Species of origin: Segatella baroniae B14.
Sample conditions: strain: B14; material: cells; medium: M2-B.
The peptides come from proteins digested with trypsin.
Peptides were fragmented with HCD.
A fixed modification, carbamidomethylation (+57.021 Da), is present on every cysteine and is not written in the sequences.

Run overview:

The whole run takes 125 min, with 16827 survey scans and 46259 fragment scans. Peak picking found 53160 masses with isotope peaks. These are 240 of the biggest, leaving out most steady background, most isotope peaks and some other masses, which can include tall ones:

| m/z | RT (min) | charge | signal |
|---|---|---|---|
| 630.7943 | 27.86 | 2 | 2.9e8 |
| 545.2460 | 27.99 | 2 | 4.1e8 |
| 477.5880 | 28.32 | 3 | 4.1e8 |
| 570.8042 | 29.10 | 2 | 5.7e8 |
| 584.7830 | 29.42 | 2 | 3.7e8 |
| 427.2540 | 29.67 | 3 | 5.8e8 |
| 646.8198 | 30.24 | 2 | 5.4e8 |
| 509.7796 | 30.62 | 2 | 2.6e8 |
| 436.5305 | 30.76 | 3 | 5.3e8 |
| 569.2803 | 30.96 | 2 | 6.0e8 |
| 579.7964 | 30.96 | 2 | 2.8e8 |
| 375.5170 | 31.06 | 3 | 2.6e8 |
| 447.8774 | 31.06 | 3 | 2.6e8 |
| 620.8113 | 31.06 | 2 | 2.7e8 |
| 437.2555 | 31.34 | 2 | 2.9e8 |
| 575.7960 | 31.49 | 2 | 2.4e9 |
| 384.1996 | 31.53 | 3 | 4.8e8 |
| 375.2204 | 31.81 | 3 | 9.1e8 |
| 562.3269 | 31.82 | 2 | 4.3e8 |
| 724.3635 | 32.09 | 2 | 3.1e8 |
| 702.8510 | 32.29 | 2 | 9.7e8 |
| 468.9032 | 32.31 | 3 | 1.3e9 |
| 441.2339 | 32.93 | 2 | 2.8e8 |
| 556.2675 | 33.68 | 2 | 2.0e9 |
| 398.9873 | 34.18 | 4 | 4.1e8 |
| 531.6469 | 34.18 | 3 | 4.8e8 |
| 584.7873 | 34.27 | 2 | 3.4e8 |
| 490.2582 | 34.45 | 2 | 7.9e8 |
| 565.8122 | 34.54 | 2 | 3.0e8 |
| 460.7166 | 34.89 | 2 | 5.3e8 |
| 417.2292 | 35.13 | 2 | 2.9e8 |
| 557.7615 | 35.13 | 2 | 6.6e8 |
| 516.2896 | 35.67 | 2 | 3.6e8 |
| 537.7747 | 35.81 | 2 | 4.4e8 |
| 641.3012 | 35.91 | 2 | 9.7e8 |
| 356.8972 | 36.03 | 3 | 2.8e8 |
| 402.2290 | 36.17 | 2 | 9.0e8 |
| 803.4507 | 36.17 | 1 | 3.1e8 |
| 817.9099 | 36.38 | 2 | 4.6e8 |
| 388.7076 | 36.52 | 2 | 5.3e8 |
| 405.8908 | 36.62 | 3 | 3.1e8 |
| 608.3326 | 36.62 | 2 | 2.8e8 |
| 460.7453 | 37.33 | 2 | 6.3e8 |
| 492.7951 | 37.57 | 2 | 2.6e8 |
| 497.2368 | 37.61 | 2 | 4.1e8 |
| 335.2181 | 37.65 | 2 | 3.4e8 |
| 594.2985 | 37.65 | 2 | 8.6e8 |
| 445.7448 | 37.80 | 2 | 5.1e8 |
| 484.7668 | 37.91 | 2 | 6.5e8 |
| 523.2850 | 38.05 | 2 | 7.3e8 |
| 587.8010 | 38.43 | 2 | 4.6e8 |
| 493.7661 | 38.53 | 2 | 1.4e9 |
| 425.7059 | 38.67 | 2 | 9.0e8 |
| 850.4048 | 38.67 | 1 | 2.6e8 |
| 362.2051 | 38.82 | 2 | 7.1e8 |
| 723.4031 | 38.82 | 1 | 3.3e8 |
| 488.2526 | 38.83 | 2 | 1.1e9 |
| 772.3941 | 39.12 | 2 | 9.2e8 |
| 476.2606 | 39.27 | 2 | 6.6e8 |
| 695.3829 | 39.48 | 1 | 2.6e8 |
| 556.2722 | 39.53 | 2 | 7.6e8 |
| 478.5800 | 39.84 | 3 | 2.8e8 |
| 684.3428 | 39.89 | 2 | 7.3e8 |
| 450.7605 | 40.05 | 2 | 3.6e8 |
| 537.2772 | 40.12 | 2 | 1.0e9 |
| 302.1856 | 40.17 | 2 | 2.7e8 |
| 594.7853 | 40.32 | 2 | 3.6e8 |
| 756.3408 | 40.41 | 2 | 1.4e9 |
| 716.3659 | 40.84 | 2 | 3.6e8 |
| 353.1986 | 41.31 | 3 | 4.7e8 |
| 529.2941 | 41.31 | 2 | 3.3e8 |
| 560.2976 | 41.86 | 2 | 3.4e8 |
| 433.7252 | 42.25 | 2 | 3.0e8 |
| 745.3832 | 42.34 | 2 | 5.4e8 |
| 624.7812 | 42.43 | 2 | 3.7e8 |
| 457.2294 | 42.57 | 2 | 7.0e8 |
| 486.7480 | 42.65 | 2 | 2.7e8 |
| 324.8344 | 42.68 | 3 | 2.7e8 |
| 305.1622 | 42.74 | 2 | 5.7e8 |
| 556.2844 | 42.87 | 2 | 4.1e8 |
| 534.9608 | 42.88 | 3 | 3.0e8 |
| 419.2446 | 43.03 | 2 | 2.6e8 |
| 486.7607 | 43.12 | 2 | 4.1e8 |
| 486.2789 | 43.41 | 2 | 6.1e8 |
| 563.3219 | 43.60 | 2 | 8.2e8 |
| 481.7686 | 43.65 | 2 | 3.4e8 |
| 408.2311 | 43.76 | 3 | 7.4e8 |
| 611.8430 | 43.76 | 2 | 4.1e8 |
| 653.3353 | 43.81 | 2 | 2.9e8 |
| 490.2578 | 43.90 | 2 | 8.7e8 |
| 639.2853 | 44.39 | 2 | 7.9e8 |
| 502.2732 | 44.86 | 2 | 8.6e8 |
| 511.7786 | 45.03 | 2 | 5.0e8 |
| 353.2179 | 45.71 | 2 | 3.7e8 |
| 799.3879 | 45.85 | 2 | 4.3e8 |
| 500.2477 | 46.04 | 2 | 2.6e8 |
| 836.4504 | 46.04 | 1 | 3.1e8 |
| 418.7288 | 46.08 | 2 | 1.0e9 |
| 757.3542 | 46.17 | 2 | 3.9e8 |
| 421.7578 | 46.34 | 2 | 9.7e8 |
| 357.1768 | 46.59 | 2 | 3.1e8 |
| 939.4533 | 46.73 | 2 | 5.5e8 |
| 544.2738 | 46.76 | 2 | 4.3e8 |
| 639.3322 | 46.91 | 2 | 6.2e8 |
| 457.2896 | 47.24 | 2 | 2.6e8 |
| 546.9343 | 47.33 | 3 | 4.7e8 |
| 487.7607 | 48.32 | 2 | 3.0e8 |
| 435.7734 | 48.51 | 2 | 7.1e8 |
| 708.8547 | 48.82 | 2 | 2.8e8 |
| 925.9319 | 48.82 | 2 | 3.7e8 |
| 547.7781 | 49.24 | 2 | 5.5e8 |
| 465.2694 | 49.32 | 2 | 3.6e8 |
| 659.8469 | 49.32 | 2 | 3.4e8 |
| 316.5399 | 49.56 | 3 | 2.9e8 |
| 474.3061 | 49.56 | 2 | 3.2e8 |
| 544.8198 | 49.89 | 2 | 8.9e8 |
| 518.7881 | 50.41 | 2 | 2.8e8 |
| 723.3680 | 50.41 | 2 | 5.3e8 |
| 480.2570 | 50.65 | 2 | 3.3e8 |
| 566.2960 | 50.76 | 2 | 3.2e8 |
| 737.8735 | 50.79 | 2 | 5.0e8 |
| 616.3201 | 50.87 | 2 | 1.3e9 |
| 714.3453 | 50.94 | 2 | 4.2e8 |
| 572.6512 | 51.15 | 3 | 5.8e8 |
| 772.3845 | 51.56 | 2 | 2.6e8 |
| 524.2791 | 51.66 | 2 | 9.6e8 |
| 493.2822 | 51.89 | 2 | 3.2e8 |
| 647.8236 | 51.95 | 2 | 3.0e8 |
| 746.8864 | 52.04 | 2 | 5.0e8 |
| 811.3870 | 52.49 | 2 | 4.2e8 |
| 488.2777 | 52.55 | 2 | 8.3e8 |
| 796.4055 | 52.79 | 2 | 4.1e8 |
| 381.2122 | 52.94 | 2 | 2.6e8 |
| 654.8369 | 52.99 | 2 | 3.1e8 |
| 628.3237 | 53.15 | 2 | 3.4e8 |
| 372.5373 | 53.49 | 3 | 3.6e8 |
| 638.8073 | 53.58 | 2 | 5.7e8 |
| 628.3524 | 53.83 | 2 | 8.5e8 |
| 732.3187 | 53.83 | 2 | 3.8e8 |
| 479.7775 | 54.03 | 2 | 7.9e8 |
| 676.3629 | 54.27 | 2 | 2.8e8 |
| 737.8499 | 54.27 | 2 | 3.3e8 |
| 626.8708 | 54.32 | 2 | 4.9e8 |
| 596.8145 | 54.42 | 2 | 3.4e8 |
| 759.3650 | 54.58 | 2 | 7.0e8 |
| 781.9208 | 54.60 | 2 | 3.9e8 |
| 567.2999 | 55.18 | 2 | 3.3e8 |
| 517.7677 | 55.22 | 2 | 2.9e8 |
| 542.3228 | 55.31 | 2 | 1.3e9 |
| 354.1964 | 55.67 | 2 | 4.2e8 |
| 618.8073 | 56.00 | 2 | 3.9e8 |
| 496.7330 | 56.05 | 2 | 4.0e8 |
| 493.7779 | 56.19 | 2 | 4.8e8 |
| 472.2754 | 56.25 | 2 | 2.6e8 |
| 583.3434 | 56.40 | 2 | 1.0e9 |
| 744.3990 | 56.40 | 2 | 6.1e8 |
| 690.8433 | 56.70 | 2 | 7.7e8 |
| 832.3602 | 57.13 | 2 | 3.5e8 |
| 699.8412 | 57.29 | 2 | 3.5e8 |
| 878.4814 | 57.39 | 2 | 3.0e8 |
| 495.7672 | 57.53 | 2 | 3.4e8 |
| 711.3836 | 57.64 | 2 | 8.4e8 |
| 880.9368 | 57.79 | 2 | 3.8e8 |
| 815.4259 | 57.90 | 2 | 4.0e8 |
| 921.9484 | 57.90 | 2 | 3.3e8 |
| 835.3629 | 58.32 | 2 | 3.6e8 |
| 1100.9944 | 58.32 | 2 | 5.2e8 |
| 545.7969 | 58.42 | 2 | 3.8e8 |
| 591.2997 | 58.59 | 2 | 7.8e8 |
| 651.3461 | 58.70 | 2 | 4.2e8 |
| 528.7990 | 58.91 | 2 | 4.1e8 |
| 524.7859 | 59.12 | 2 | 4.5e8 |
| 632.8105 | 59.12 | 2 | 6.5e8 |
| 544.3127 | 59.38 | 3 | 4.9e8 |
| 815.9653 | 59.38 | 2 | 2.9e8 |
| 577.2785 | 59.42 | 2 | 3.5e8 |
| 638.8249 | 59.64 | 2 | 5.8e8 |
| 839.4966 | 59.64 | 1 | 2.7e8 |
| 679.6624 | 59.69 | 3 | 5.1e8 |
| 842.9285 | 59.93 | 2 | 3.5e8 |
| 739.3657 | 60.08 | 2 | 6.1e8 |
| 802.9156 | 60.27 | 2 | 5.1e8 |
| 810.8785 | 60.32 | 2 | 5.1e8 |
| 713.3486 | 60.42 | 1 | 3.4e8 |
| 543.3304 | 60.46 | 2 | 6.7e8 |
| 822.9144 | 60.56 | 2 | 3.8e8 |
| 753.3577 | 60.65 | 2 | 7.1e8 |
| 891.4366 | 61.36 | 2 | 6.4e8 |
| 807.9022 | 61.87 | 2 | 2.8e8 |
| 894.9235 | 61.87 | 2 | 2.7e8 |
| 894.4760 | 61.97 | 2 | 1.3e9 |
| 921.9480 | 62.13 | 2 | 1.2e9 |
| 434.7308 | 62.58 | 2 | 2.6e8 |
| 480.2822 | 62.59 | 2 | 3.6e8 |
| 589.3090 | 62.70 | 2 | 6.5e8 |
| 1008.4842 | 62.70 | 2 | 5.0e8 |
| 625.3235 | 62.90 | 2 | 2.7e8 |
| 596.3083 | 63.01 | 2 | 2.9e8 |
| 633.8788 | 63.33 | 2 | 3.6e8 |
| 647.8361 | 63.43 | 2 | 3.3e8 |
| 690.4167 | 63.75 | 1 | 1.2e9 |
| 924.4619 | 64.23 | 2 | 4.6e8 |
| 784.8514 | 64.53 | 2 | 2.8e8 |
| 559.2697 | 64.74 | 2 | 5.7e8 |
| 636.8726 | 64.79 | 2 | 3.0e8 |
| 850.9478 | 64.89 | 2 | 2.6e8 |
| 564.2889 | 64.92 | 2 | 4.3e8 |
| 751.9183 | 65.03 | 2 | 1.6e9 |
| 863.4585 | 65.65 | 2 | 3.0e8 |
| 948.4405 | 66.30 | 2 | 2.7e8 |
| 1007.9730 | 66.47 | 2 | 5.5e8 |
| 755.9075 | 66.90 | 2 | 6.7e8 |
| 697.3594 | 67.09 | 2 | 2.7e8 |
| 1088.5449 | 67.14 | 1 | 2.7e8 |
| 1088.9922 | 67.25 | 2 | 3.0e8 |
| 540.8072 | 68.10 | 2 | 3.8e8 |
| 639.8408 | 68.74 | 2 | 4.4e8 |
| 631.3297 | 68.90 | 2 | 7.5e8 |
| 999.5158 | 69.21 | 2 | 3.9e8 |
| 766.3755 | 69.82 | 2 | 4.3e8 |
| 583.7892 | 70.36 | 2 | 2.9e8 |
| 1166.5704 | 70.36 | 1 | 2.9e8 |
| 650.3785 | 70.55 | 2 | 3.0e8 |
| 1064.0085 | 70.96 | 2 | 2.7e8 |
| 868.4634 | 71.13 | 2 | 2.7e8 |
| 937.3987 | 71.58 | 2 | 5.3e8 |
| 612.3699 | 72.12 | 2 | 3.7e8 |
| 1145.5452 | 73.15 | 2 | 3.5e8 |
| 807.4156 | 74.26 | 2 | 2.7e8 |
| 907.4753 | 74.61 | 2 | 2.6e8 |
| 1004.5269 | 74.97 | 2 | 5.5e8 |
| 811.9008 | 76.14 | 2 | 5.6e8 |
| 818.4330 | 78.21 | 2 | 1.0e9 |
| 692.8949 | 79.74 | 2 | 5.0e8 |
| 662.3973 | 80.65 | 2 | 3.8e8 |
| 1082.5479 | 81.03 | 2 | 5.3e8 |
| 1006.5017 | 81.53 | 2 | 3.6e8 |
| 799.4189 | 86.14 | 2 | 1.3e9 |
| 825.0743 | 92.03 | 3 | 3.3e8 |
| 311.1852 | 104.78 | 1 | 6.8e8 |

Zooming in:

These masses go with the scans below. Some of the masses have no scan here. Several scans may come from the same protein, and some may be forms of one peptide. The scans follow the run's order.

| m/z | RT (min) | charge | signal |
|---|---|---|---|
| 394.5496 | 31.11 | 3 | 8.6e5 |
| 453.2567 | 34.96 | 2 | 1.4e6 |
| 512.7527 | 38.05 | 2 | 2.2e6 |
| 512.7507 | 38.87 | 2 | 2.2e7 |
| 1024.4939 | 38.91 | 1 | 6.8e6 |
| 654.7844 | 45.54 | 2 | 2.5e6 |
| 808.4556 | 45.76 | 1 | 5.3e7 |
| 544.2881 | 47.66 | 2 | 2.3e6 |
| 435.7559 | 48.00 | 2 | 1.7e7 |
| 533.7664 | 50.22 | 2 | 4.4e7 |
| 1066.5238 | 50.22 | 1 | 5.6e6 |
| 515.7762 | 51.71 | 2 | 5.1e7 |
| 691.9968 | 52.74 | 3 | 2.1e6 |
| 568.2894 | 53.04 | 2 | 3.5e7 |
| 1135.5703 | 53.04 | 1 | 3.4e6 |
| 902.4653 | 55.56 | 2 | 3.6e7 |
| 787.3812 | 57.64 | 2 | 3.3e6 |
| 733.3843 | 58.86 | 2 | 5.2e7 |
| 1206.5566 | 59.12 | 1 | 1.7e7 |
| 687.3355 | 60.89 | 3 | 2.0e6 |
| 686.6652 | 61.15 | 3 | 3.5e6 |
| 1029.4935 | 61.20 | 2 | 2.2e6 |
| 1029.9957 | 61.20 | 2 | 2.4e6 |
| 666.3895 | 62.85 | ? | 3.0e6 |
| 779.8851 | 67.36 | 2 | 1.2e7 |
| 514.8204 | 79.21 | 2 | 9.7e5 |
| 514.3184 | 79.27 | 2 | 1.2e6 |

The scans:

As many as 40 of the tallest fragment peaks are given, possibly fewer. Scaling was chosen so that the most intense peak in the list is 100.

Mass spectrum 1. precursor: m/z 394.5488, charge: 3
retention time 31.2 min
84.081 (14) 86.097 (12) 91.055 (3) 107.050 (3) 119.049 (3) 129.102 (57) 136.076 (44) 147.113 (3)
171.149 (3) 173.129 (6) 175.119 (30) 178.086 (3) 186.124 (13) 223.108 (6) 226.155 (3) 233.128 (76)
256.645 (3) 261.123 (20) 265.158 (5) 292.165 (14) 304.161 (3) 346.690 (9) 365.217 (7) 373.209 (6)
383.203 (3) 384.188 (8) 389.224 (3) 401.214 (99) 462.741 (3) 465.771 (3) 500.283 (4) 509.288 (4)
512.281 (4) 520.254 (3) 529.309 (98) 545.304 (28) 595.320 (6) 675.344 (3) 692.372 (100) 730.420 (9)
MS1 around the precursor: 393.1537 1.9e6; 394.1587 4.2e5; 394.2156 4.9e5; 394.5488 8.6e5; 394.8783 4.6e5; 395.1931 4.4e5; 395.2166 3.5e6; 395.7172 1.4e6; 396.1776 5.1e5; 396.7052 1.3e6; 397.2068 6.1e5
Peak identities:
84.081	Imm-K-NH3
86.097	Imm-L/I
136.076	Imm-Y
175.119	y1
223.108	a2
465.771	y9++
500.283	y10-H2O++
509.288	y10++
545.304	y5
730.420	y7
Matches:
1. YSSIGKPSSVR isolated at M+1 (confidence 0.80)
Source protein: Putative integrin, alpha subunit (PBR_0895, D8DW34, Segatella baroniae), if the peptide is right

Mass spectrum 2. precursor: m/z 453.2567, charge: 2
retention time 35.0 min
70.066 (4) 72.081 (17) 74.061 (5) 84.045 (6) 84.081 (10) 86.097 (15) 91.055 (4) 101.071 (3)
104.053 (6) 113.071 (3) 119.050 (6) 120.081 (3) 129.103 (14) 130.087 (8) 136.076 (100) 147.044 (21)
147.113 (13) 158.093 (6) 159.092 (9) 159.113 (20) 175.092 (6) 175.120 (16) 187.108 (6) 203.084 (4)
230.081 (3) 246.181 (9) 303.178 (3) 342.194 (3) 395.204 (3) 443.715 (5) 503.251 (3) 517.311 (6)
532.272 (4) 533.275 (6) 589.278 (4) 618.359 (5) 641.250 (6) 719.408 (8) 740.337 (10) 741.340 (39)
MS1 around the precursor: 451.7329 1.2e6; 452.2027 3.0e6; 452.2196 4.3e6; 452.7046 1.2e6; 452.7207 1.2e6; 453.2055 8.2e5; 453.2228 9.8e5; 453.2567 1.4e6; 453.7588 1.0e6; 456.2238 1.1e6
Peak identities:
72.081	Imm-V
74.061	Imm-T
86.097	Imm-L/I
158.093	y1-NH3
159.113	a2
175.120	y1
187.108	b2
303.178	y3
517.311	y5
618.359	y6
719.408	y7
Matches:
1. SVTTTIAGR (confidence 0.99)
Source protein: Putative integrin, alpha subunit (PBR_0895, D8DW34, Segatella baroniae)

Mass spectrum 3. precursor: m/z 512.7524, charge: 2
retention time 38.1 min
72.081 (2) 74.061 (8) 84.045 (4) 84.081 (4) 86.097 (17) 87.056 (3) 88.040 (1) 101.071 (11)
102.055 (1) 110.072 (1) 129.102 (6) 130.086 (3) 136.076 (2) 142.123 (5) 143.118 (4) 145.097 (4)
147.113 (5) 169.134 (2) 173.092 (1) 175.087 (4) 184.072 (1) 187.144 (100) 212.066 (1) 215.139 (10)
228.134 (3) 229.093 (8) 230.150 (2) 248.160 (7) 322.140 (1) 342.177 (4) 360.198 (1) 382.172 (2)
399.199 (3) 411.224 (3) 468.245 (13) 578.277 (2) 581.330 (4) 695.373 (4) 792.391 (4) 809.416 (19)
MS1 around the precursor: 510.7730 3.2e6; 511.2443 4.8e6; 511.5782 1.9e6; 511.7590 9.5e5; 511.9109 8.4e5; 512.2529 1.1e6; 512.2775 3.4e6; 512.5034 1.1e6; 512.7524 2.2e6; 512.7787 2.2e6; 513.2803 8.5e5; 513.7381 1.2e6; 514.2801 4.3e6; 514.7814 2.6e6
Peak identities:
72.081	Imm-V
74.061	Imm-T
84.045	Imm-E-H2O
84.081	Imm-K-NH3
88.040	Imm-D
102.055	a1
129.102	y1-H2O
130.086	y1-NH3
147.113	y1
578.277	y6
Matches:
1. EFAVDAGTSK (confidence 0.60)
Source protein: Uncharacterized protein (PBR_1729, D8DW08, Segatella baroniae), if the peptide is right
Probable co-eluting peptide: TINNIGYTK (2+), giving b2 215.139, y2 248.160, y3 411.224, y4 468.245, y5 581.330, y6 695.373, y7 809.416

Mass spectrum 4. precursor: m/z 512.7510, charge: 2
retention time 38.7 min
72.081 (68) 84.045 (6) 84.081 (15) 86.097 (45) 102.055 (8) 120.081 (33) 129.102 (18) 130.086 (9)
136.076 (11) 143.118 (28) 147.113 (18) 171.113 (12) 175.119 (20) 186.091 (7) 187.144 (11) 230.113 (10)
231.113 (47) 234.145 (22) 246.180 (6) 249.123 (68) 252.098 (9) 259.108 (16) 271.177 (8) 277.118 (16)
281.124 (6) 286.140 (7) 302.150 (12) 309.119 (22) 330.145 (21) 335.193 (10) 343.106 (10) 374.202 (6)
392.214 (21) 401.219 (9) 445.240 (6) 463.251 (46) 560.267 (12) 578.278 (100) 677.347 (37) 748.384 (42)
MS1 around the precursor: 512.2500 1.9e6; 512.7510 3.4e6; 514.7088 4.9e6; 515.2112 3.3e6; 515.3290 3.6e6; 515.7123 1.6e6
Peak identities:
72.081	Imm-V
84.045	Imm-E-H2O
84.081	Imm-K-NH3
102.055	a1
120.081	Imm-F
129.102	y1-H2O
130.086	y1-NH3
143.118	internal AV-CO
147.113	y1
171.113	internal AV
230.113	internal AGT
234.145	y2
249.123	a2
259.108	b2-H2O
277.118	b2
286.140	internal AVD
330.145	b3-H2O
335.193	y3
374.202	y4-H2O
392.214	y4
445.240	y5-H2O
463.251	y5
560.267	y6-H2O
578.278	y6
677.347	y7
748.384	y8
Matches:
1. EFAVDAGTSK (confidence 0.99)
Source protein: Uncharacterized protein (PBR_1729, D8DW08, Segatella baroniae)

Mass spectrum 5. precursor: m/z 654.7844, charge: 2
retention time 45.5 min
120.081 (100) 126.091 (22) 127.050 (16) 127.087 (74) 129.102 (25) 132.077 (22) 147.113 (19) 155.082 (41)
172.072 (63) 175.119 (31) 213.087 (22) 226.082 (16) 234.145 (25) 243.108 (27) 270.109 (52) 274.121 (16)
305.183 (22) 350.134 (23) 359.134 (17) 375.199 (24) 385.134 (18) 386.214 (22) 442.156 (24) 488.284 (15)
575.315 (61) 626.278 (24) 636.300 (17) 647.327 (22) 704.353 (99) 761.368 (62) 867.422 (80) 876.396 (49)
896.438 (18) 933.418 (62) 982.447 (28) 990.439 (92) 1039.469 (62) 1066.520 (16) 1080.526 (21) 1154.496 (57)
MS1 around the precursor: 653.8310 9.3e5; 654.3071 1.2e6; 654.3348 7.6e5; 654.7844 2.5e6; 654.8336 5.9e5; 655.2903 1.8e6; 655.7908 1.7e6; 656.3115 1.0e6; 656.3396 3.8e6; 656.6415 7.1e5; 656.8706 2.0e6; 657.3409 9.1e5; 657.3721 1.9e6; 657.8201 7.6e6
Peak identities: -
Matches: none found

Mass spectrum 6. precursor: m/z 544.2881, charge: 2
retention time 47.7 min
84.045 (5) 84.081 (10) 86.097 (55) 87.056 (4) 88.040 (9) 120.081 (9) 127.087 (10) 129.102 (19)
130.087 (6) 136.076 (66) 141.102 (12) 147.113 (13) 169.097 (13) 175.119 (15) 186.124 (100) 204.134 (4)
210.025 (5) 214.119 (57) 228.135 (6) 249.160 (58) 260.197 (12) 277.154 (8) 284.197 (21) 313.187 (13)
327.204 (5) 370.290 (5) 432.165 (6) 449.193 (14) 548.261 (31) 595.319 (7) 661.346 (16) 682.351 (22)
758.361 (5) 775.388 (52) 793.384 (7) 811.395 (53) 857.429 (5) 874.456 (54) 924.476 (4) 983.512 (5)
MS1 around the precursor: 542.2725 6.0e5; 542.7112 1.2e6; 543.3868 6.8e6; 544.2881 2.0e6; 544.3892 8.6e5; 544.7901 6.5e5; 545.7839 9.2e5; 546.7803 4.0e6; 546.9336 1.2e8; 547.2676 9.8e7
Peak identities:
86.097	Imm-L/I
87.056	a1
175.119	y1
186.124	a2
214.119	b2
228.135	internal NI
313.187	b3
327.204	internal VNI
432.165	y3-NH3
449.193	y3
548.261	y4
661.346	y5
758.361	y6-NH3
775.388	y6
857.429	y7-NH3
874.456	y7
Matches:
1. NVVNIVCNR (confidence 0.99)
Source protein: Uncharacterized protein (PBR_1729, D8DW08, Segatella baroniae)
Probable co-eluting peptide: YIESGSYLR (2+), giving b2 277.154, y5 595.319, y6 682.351, y7 811.395, y8 924.476

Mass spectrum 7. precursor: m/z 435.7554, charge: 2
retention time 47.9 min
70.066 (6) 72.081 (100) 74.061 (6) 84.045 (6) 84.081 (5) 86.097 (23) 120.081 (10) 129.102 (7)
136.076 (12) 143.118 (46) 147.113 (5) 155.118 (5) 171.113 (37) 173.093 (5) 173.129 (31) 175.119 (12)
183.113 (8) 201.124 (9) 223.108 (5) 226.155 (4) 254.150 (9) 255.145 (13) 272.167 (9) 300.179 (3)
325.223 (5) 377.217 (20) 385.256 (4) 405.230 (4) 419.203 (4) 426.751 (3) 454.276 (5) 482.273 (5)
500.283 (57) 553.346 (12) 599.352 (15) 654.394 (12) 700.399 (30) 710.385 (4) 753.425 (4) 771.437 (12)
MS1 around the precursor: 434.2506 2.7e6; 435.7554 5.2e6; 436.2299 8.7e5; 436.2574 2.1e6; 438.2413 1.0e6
Peak identities: -
Matches: none found

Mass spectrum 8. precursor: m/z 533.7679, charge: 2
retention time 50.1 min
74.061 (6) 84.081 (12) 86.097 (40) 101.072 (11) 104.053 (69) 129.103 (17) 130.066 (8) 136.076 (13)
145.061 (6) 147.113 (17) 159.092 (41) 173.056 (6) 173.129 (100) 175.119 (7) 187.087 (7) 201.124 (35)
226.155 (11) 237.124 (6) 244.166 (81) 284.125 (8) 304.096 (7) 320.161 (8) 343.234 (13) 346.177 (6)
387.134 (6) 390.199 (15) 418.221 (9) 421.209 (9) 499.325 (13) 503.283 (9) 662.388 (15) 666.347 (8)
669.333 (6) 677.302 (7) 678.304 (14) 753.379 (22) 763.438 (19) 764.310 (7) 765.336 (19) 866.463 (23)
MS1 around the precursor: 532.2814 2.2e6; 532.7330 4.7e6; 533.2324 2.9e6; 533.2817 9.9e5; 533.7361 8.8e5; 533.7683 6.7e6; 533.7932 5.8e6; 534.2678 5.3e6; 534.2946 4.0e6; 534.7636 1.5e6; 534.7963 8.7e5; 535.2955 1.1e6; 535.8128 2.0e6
Peak identities:
74.061	Imm-T
84.081	Imm-K-NH3
104.053	Imm-M
129.103	y1-H2O
136.076	Imm-Y
145.061	a2
147.113	y1
173.056	b2
226.155	y2-H2O
244.166	y2
304.096	b3
320.161	internal YGV
343.234	y3
387.134	b4-H2O
421.209	internal TYGV
499.325	y5
662.388	y6
763.438	y7
Matches:
1. DGMTYGVVPK (confidence 0.90)
Source protein: Uncharacterized protein (PBR_1729, D8DW08, Segatella baroniae)
Probable co-eluting peptide: TVISYINEK (2+), giving b2 201.124, y3 390.199, y4 503.283, y5 666.347, y6 753.379, y7 866.463

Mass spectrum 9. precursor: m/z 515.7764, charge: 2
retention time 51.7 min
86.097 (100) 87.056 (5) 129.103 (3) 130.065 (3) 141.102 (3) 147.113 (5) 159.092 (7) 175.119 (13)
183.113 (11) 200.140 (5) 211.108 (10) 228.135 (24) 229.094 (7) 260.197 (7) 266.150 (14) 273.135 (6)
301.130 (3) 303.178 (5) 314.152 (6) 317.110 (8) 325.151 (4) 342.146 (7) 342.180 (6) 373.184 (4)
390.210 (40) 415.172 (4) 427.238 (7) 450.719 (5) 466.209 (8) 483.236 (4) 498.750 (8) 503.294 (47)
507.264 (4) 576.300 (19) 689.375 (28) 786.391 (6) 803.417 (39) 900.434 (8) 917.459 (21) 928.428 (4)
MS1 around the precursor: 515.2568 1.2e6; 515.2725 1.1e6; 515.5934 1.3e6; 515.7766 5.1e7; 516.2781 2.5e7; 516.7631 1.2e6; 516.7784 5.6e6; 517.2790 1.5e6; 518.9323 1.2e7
Peak identities:
86.097	Imm-L/I
87.056	Imm-N
159.092	Imm-W
175.119	y1
200.140	a2
211.108	b2-NH3
228.135	b2
229.094	internal NN
273.135	internal NW-CO
301.130	internal NW
303.178	y2
325.151	b3-NH3
342.180	b3
373.184	y3-NH3
390.210	y3
415.172	internal NNW
450.719	y7-NH3++
503.294	y4
507.264	parent-NH3++
689.375	y5
786.391	y6-NH3
803.417	y6
900.434	y7-NH3
917.459	y7
Matches:
1. INNWLSQR (confidence 0.99)
Source protein: Uncharacterized protein (PBR_1729, D8DW08, Segatella baroniae)

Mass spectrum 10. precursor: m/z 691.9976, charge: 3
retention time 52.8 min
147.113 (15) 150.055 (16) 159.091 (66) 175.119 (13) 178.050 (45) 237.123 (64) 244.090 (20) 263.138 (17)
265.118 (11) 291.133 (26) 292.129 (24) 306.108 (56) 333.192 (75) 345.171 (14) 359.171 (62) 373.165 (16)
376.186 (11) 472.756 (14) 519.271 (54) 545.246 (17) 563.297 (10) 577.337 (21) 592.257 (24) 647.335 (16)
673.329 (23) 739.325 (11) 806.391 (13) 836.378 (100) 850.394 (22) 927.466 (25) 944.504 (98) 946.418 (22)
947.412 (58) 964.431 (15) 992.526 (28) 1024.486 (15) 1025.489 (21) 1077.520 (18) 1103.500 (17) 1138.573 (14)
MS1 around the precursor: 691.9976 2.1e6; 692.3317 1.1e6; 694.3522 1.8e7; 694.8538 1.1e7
Peak identities:
147.113	y1
237.123	a2
265.118	b2
472.756	y8++
647.335	y5
944.504	y8
964.431	b16++
Matches:
1. TYQAYQDM[Oxidation]IPSLKENEK (confidence 0.90)
Source protein: Uncharacterized protein (PBR_1729, D8DW08, Segatella baroniae)

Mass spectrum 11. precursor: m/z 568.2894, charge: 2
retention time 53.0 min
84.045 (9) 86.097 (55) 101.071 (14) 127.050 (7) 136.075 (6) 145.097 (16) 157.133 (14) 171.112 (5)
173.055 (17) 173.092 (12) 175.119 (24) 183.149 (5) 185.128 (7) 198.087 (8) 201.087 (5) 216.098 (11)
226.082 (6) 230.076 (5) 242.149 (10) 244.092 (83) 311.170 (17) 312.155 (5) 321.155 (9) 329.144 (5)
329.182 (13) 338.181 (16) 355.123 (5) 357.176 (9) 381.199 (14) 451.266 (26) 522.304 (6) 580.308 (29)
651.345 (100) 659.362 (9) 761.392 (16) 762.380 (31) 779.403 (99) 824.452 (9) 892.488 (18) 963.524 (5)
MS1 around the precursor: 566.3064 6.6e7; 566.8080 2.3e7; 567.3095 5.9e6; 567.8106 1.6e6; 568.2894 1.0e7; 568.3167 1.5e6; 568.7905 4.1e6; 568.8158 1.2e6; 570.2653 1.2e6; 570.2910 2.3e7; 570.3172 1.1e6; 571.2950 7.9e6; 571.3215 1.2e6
Peak identities:
84.045	Imm-E-H2O
86.097	Imm-L/I
101.071	Imm-Q
136.075	Imm-Y
157.133	internal AL-CO
173.055	b2
173.092	internal AE-CO
175.119	y1
185.128	internal AL
201.087	internal AE
216.098	a3
226.082	b3-H2O
242.149	internal LQ
244.092	b3
321.155	y2-NH3
329.144	internal QAE
329.182	a4
338.181	y2
357.176	b4
381.199	y6-H2O++
451.266	y3
580.308	y4
651.345	y5
761.392	y6-H2O
762.380	y6-NH3
779.403	y6
892.488	y7
963.524	y8
Matches:
1. GDALQAELYR (confidence 0.99)
Source protein: Uncharacterized protein (PBR_1729, D8DW08, Segatella baroniae)

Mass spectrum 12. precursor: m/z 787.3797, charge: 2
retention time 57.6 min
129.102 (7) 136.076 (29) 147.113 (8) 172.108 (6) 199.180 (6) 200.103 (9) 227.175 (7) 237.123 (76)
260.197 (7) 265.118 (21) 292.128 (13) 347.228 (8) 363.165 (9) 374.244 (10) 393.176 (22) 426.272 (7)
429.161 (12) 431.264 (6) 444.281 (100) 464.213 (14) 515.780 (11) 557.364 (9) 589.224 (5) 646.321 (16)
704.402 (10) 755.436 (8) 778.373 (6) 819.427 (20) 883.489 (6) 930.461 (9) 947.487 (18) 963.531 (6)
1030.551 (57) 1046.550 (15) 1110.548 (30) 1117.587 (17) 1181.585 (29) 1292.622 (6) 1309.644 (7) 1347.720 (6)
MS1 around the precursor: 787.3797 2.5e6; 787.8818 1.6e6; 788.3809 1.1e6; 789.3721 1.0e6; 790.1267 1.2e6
Compared with scan 10, the neutral mass is about 500.23 Da lighter. Recurring here: scan 10's b2 and y1. Moved by the same mass: scan 10's y8 to 444.281 (y4 here).
Peak identities:
129.102	y1-H2O
136.076	Imm-Y
147.113	y1
172.108	internal QA-CO
200.103	internal QA
237.123	a2
260.197	y2
265.118	b2
292.128	internal YQ
347.228	y3
363.165	internal YQA
393.176	b3
426.272	y4-H2O
444.281	y4
464.213	b4
557.364	y5
646.321	y11-H2O++
704.402	y6
778.373	parent-H2O++
819.427	y7
883.489	y8-CH4SO
930.461	y8-NH3
947.487	y8
1046.550	y9-CH4SO
1110.548	y9
1117.587	y10-CH4SO
1181.585	y10
1292.622	y11-NH3
1309.644	y11
Matches:
1. TYQAYQDM[Oxidation]IPSLK (confidence 0.99)
Source protein: Uncharacterized protein (PBR_1729, D8DW08, Segatella baroniae)

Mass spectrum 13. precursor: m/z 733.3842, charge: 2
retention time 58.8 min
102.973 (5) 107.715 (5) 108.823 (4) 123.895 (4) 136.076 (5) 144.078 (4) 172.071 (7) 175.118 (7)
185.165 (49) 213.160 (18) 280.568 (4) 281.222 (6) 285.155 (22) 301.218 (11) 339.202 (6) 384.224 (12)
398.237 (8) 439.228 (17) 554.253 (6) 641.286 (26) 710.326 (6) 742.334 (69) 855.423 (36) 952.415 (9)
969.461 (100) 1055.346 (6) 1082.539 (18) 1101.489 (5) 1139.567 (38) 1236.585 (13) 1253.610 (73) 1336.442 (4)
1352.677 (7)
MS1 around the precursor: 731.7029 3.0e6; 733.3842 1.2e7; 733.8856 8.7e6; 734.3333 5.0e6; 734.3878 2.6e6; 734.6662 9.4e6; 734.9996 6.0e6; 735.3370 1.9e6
Peak identities:
136.076	Imm-Y
144.078	internal NG-CO
172.071	internal NG
175.118	y1
185.165	a2
213.160	b2
285.155	internal NGL
384.224	b4
398.237	internal GLNL
439.228	y3
554.253	y4
641.286	y5
742.334	y6
855.423	y7
969.461	y8
1082.539	y9
1139.567	y10
1236.585	y11-NH3
1253.610	y11
1352.677	y12
Matches:
1. IVNGLNLTSDYTR (confidence 0.99)
Source protein: Uncharacterized protein (PBR_1729, D8DW08, Segatella baroniae)

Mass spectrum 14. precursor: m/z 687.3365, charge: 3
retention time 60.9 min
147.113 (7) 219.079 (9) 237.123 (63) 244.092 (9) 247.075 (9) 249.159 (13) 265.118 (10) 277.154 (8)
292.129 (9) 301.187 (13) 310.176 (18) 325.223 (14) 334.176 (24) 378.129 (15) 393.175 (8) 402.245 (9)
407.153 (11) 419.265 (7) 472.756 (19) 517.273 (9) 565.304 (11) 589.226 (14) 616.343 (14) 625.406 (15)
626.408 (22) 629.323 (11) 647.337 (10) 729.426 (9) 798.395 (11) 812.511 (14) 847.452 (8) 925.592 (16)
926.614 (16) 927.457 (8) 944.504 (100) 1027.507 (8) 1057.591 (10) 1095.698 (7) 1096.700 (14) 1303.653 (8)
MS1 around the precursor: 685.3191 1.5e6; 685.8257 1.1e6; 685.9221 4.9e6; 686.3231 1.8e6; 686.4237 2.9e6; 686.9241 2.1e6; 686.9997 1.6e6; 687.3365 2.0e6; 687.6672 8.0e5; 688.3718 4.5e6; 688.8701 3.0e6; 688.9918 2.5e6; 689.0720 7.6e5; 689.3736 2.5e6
Peak identities:
147.113	y1
219.079	internal DM-CO
237.123	a2
244.092	internal QD
247.075	internal DM
265.118	b2
292.129	internal YQ
393.175	b3
407.153	internal YQD
472.756	y8++
629.323	y5-H2O
647.337	y5
847.452	y7
944.504	y8
1057.591	y9
1303.653	y11
Matches:
1. TYQAYQDMIPSLKENEK isolated at M+2 (confidence 0.98)
Source protein: Uncharacterized protein (PBR_1729, D8DW08, Segatella baroniae)

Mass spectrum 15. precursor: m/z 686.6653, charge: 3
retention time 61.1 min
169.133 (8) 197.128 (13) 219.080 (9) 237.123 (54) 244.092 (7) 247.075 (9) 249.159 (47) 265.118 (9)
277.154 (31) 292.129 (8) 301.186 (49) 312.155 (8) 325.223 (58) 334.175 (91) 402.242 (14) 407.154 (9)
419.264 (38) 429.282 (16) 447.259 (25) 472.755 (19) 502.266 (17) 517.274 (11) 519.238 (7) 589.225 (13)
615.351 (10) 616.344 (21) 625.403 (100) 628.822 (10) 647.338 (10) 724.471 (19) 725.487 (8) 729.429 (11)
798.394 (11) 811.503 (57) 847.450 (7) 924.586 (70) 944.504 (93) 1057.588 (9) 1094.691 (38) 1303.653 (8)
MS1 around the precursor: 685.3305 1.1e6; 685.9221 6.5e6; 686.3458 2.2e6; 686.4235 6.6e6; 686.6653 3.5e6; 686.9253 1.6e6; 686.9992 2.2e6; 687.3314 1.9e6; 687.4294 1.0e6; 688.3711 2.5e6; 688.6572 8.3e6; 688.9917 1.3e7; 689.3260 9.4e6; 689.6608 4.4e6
Compared with scan 10, this peptide measures about 16.00 Da lighter. Recurring here: scan 10's b2, y5, y8 and y8++.
Peak identities:
237.123	a2
265.118	b2
407.154	internal YQD
472.755	y8++
519.238	y4
647.338	y5
847.450	y7
944.504	y8
1057.588	y9
1303.653	y11
Matches:
1. TYQAYQDMIPSLKENEK (confidence 0.90)
Source protein: Uncharacterized protein (PBR_1729, D8DW08, Segatella baroniae)
Probable co-eluting peptide: IYGILSVPVKPGK (2+), giving b2 277.154, y3 301.186, b3 334.175, y4 429.282, b4 447.259, y6 625.403, y7 724.471, y8 811.503, y9 924.586, y11 1094.691

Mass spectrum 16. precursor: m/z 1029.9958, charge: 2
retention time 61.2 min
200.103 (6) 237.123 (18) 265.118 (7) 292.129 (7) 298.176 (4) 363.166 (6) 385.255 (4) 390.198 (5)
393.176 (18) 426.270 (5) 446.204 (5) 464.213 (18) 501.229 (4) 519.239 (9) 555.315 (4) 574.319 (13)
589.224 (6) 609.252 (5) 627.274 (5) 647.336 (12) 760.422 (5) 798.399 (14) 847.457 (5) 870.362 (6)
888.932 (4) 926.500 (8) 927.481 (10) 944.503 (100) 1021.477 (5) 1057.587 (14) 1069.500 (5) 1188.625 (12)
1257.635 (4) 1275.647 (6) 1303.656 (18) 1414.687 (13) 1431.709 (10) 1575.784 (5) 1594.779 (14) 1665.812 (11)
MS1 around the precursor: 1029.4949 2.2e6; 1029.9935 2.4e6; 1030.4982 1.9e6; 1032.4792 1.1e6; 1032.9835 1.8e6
Peak identities:
200.103	internal QA
237.123	a2
265.118	b2
292.129	internal YQ
298.176	internal IPS
363.166	internal YQA
390.198	y3
393.176	b3
426.270	internal PSLK
446.204	b4-H2O
464.213	b4
501.229	y4-H2O
519.239	y4
555.315	internal PSLKE
627.274	b5
647.336	y5
760.422	y6
847.457	y7
870.362	b7
888.932	y15-NH3++
926.500	y8-H2O
927.481	y8-NH3
944.503	y8
1057.587	y9
1188.625	y10
1303.656	y11
1414.687	y12-NH3
1431.709	y12
1594.779	y13
1665.812	y14
Matches:
1. TYQAYQDMIPSLKENEK isolated at M+1 (confidence 0.99)
Source protein: Uncharacterized protein (PBR_1729, D8DW08, Segatella baroniae)

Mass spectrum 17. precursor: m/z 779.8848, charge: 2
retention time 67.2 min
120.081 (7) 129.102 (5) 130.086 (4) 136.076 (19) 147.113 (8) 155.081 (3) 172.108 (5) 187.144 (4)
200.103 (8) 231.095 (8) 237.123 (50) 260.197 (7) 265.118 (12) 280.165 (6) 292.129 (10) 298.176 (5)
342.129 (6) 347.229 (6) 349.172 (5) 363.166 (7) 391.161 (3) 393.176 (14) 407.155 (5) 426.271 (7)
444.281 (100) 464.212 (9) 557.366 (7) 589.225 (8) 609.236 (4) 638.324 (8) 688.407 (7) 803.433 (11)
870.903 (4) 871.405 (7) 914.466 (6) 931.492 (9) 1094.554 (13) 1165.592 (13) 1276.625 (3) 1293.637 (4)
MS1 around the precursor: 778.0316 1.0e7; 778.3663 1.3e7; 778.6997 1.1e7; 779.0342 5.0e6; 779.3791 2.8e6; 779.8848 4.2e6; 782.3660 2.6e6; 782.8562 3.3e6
Peak identities:
129.102	y1-H2O
130.086	y1-NH3
136.076	Imm-Y
147.113	y1
172.108	internal QA-CO
200.103	internal QA
237.123	a2
260.197	y2
265.118	b2
280.165	internal IPS-H2O
292.129	internal YQ
298.176	internal IPS
347.229	y3
363.166	internal YQA
393.176	b3
407.155	internal YQD
426.271	y4-H2O
444.281	y4
464.212	b4
557.366	y5
638.324	y11-H2O++
688.407	y6
803.433	y7
914.466	y8-NH3
931.492	y8
1094.554	y9
1165.592	y10
1276.625	y11-NH3
Matches:
1. TYQAYQDMIPSLK isolated at M+1 (confidence 0.99)
Source protein: Uncharacterized protein (PBR_1729, D8DW08, Segatella baroniae)

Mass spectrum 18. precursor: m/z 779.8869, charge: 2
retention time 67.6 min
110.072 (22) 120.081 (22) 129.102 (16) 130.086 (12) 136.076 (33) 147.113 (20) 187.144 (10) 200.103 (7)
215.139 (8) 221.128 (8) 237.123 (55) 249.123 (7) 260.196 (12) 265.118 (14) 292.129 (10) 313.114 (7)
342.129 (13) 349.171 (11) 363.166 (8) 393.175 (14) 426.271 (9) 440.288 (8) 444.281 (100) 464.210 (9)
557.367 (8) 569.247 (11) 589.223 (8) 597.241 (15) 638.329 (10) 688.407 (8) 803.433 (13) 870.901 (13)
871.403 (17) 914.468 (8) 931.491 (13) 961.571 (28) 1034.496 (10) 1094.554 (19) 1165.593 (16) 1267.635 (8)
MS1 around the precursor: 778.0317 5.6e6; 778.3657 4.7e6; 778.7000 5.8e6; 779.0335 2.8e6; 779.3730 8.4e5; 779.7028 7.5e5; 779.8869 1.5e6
Peak identities:
129.102	y1-H2O
130.086	y1-NH3
136.076	Imm-Y
147.113	y1
200.103	internal QA
237.123	a2
260.196	y2
265.118	b2
292.129	internal YQ
363.166	internal YQA
393.175	b3
426.271	y4-H2O
444.281	y4
464.210	b4
557.367	y5
638.329	y11-H2O++
688.407	y6
803.433	y7
914.468	y8-NH3
931.491	y8
1094.554	y9
1165.593	y10
Matches:
1. TYQAYQDMIPSLK isolated at M+1 (confidence 0.99)
Source protein: Uncharacterized protein (PBR_1729, D8DW08, Segatella baroniae)

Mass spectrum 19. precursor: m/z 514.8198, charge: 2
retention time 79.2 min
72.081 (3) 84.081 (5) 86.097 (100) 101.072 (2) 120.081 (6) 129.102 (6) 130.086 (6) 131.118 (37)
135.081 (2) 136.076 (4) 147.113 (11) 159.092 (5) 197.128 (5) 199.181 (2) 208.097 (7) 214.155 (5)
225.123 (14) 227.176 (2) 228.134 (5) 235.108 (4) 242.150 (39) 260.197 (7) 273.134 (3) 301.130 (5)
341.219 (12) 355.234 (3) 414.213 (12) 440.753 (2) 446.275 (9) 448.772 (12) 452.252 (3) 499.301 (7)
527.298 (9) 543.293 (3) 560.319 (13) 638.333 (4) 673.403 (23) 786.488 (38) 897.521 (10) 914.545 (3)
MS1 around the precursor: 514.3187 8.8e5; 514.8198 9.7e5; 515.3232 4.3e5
Peak identities:
84.081	Imm-K-NH3
86.097	Imm-L/I
101.072	Imm-Q
129.102	y1-H2O
130.086	y1-NH3
147.113	y1
159.092	Imm-W
199.181	internal IL-CO
214.155	a2
225.123	b2-NH3
227.176	internal IL
228.134	internal LN
242.150	b2
260.197	y2
273.134	internal NW-CO
301.130	internal NW
341.219	internal ILN
355.234	b3
414.213	internal LNW
446.275	y3
527.298	internal ILNW
543.293	y4-NH3
560.319	y4
673.403	y5
786.488	y6
897.521	y7-NH3
914.545	y7
Matches:
1. LQILNWLK isolated at M+1 (confidence 0.99)
Source protein: Uncharacterized protein (PBR_1729, D8DW08, Segatella baroniae)

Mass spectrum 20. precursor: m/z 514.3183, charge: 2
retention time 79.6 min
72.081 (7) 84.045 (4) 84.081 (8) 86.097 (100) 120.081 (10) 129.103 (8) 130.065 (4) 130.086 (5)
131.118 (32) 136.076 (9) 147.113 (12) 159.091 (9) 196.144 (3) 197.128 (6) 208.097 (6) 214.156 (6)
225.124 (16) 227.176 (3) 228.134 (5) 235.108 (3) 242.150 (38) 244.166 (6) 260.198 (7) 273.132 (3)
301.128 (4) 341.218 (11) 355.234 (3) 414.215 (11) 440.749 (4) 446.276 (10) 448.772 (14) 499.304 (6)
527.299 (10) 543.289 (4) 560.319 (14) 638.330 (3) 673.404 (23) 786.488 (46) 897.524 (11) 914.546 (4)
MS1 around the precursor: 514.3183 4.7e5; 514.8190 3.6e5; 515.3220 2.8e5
Peak identities:
84.045	Imm-Q-NH3
84.081	Imm-K-NH3
86.097	Imm-L/I
129.103	y1-H2O
130.086	y1-NH3
147.113	y1
159.091	Imm-W
214.156	a2
225.124	b2-NH3
227.176	internal IL
228.134	internal LN
242.150	b2
260.198	y2
273.132	internal NW-CO
301.128	internal NW
341.218	internal ILN
355.234	b3
414.215	internal LNW
446.276	y3
527.299	internal ILNW
543.289	y4-NH3
560.319	y4
673.404	y5
786.488	y6
897.524	y7-NH3
914.546	y7
Matches:
1. LQILNWLK (confidence 0.99)
Source protein: Uncharacterized protein (PBR_1729, D8DW08, Segatella baroniae)

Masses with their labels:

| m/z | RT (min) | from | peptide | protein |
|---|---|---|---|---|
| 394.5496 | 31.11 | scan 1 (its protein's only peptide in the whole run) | YSSIGKPSSVR isolated at M+1 (uncertain) | Putative integrin, alpha subunit (D8DW34), if the peptide is right (rests on one peptide) |
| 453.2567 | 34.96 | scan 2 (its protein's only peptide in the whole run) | SVTTTIAGR | Putative integrin, alpha subunit (D8DW34) (rests on one peptide) |
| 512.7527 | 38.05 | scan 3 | EFAVDAGTSK (uncertain) | Uncharacterized protein (D8DW08), if the peptide is right |
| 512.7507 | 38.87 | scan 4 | EFAVDAGTSK | Uncharacterized protein (D8DW08) |
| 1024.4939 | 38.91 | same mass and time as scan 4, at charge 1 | EFAVDAGTSK | Uncharacterized protein (D8DW08) |
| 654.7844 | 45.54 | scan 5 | unknown | - |
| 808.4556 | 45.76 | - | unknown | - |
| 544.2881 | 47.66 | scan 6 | NVVNIVCNR | Uncharacterized protein (D8DW08) |
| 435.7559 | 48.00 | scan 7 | unknown | - |
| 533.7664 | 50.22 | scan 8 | DGMTYGVVPK | Uncharacterized protein (D8DW08) |
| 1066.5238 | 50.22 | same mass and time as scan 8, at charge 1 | DGMTYGVVPK | Uncharacterized protein (D8DW08) |
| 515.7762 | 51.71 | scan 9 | INNWLSQR | Uncharacterized protein (D8DW08) |
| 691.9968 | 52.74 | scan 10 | TYQAYQDM[Oxidation]IPSLKENEK | Uncharacterized protein (D8DW08) |
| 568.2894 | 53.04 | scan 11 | GDALQAELYR | Uncharacterized protein (D8DW08) |
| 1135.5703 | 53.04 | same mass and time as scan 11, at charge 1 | GDALQAELYR | Uncharacterized protein (D8DW08) |
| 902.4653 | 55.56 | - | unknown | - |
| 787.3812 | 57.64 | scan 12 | TYQAYQDM[Oxidation]IPSLK | Uncharacterized protein (D8DW08) |
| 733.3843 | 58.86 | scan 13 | IVNGLNLTSDYTR | Uncharacterized protein (D8DW08) |
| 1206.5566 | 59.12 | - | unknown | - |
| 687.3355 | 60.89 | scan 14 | TYQAYQDMIPSLKENEK isolated at M+2 | Uncharacterized protein (D8DW08) |
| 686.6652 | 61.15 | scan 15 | TYQAYQDMIPSLKENEK | Uncharacterized protein (D8DW08) |
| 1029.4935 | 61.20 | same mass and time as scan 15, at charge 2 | TYQAYQDMIPSLKENEK | Uncharacterized protein (D8DW08) |
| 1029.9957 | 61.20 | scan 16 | TYQAYQDMIPSLKENEK isolated at M+1 | Uncharacterized protein (D8DW08) |
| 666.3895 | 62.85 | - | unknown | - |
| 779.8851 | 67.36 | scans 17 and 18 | TYQAYQDMIPSLK isolated at M+1 | Uncharacterized protein (D8DW08) |
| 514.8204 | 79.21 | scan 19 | LQILNWLK isolated at M+1 | Uncharacterized protein (D8DW08) |
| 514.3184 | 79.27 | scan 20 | LQILNWLK | Uncharacterized protein (D8DW08) |

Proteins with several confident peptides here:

- Scans 4, 6, 8, 9, 10, 11, 12, 13, 14, 15, 16, 17, 18, 19 and 20: 9 peptides of Uncharacterized protein (PBR_1729, D8DW08, Segatella baroniae). These scans cover residues 43-55, 57-65, 78-87, 110-144, 148-157 and 170-177 of its 197 residues. Scan 3 may belong here too.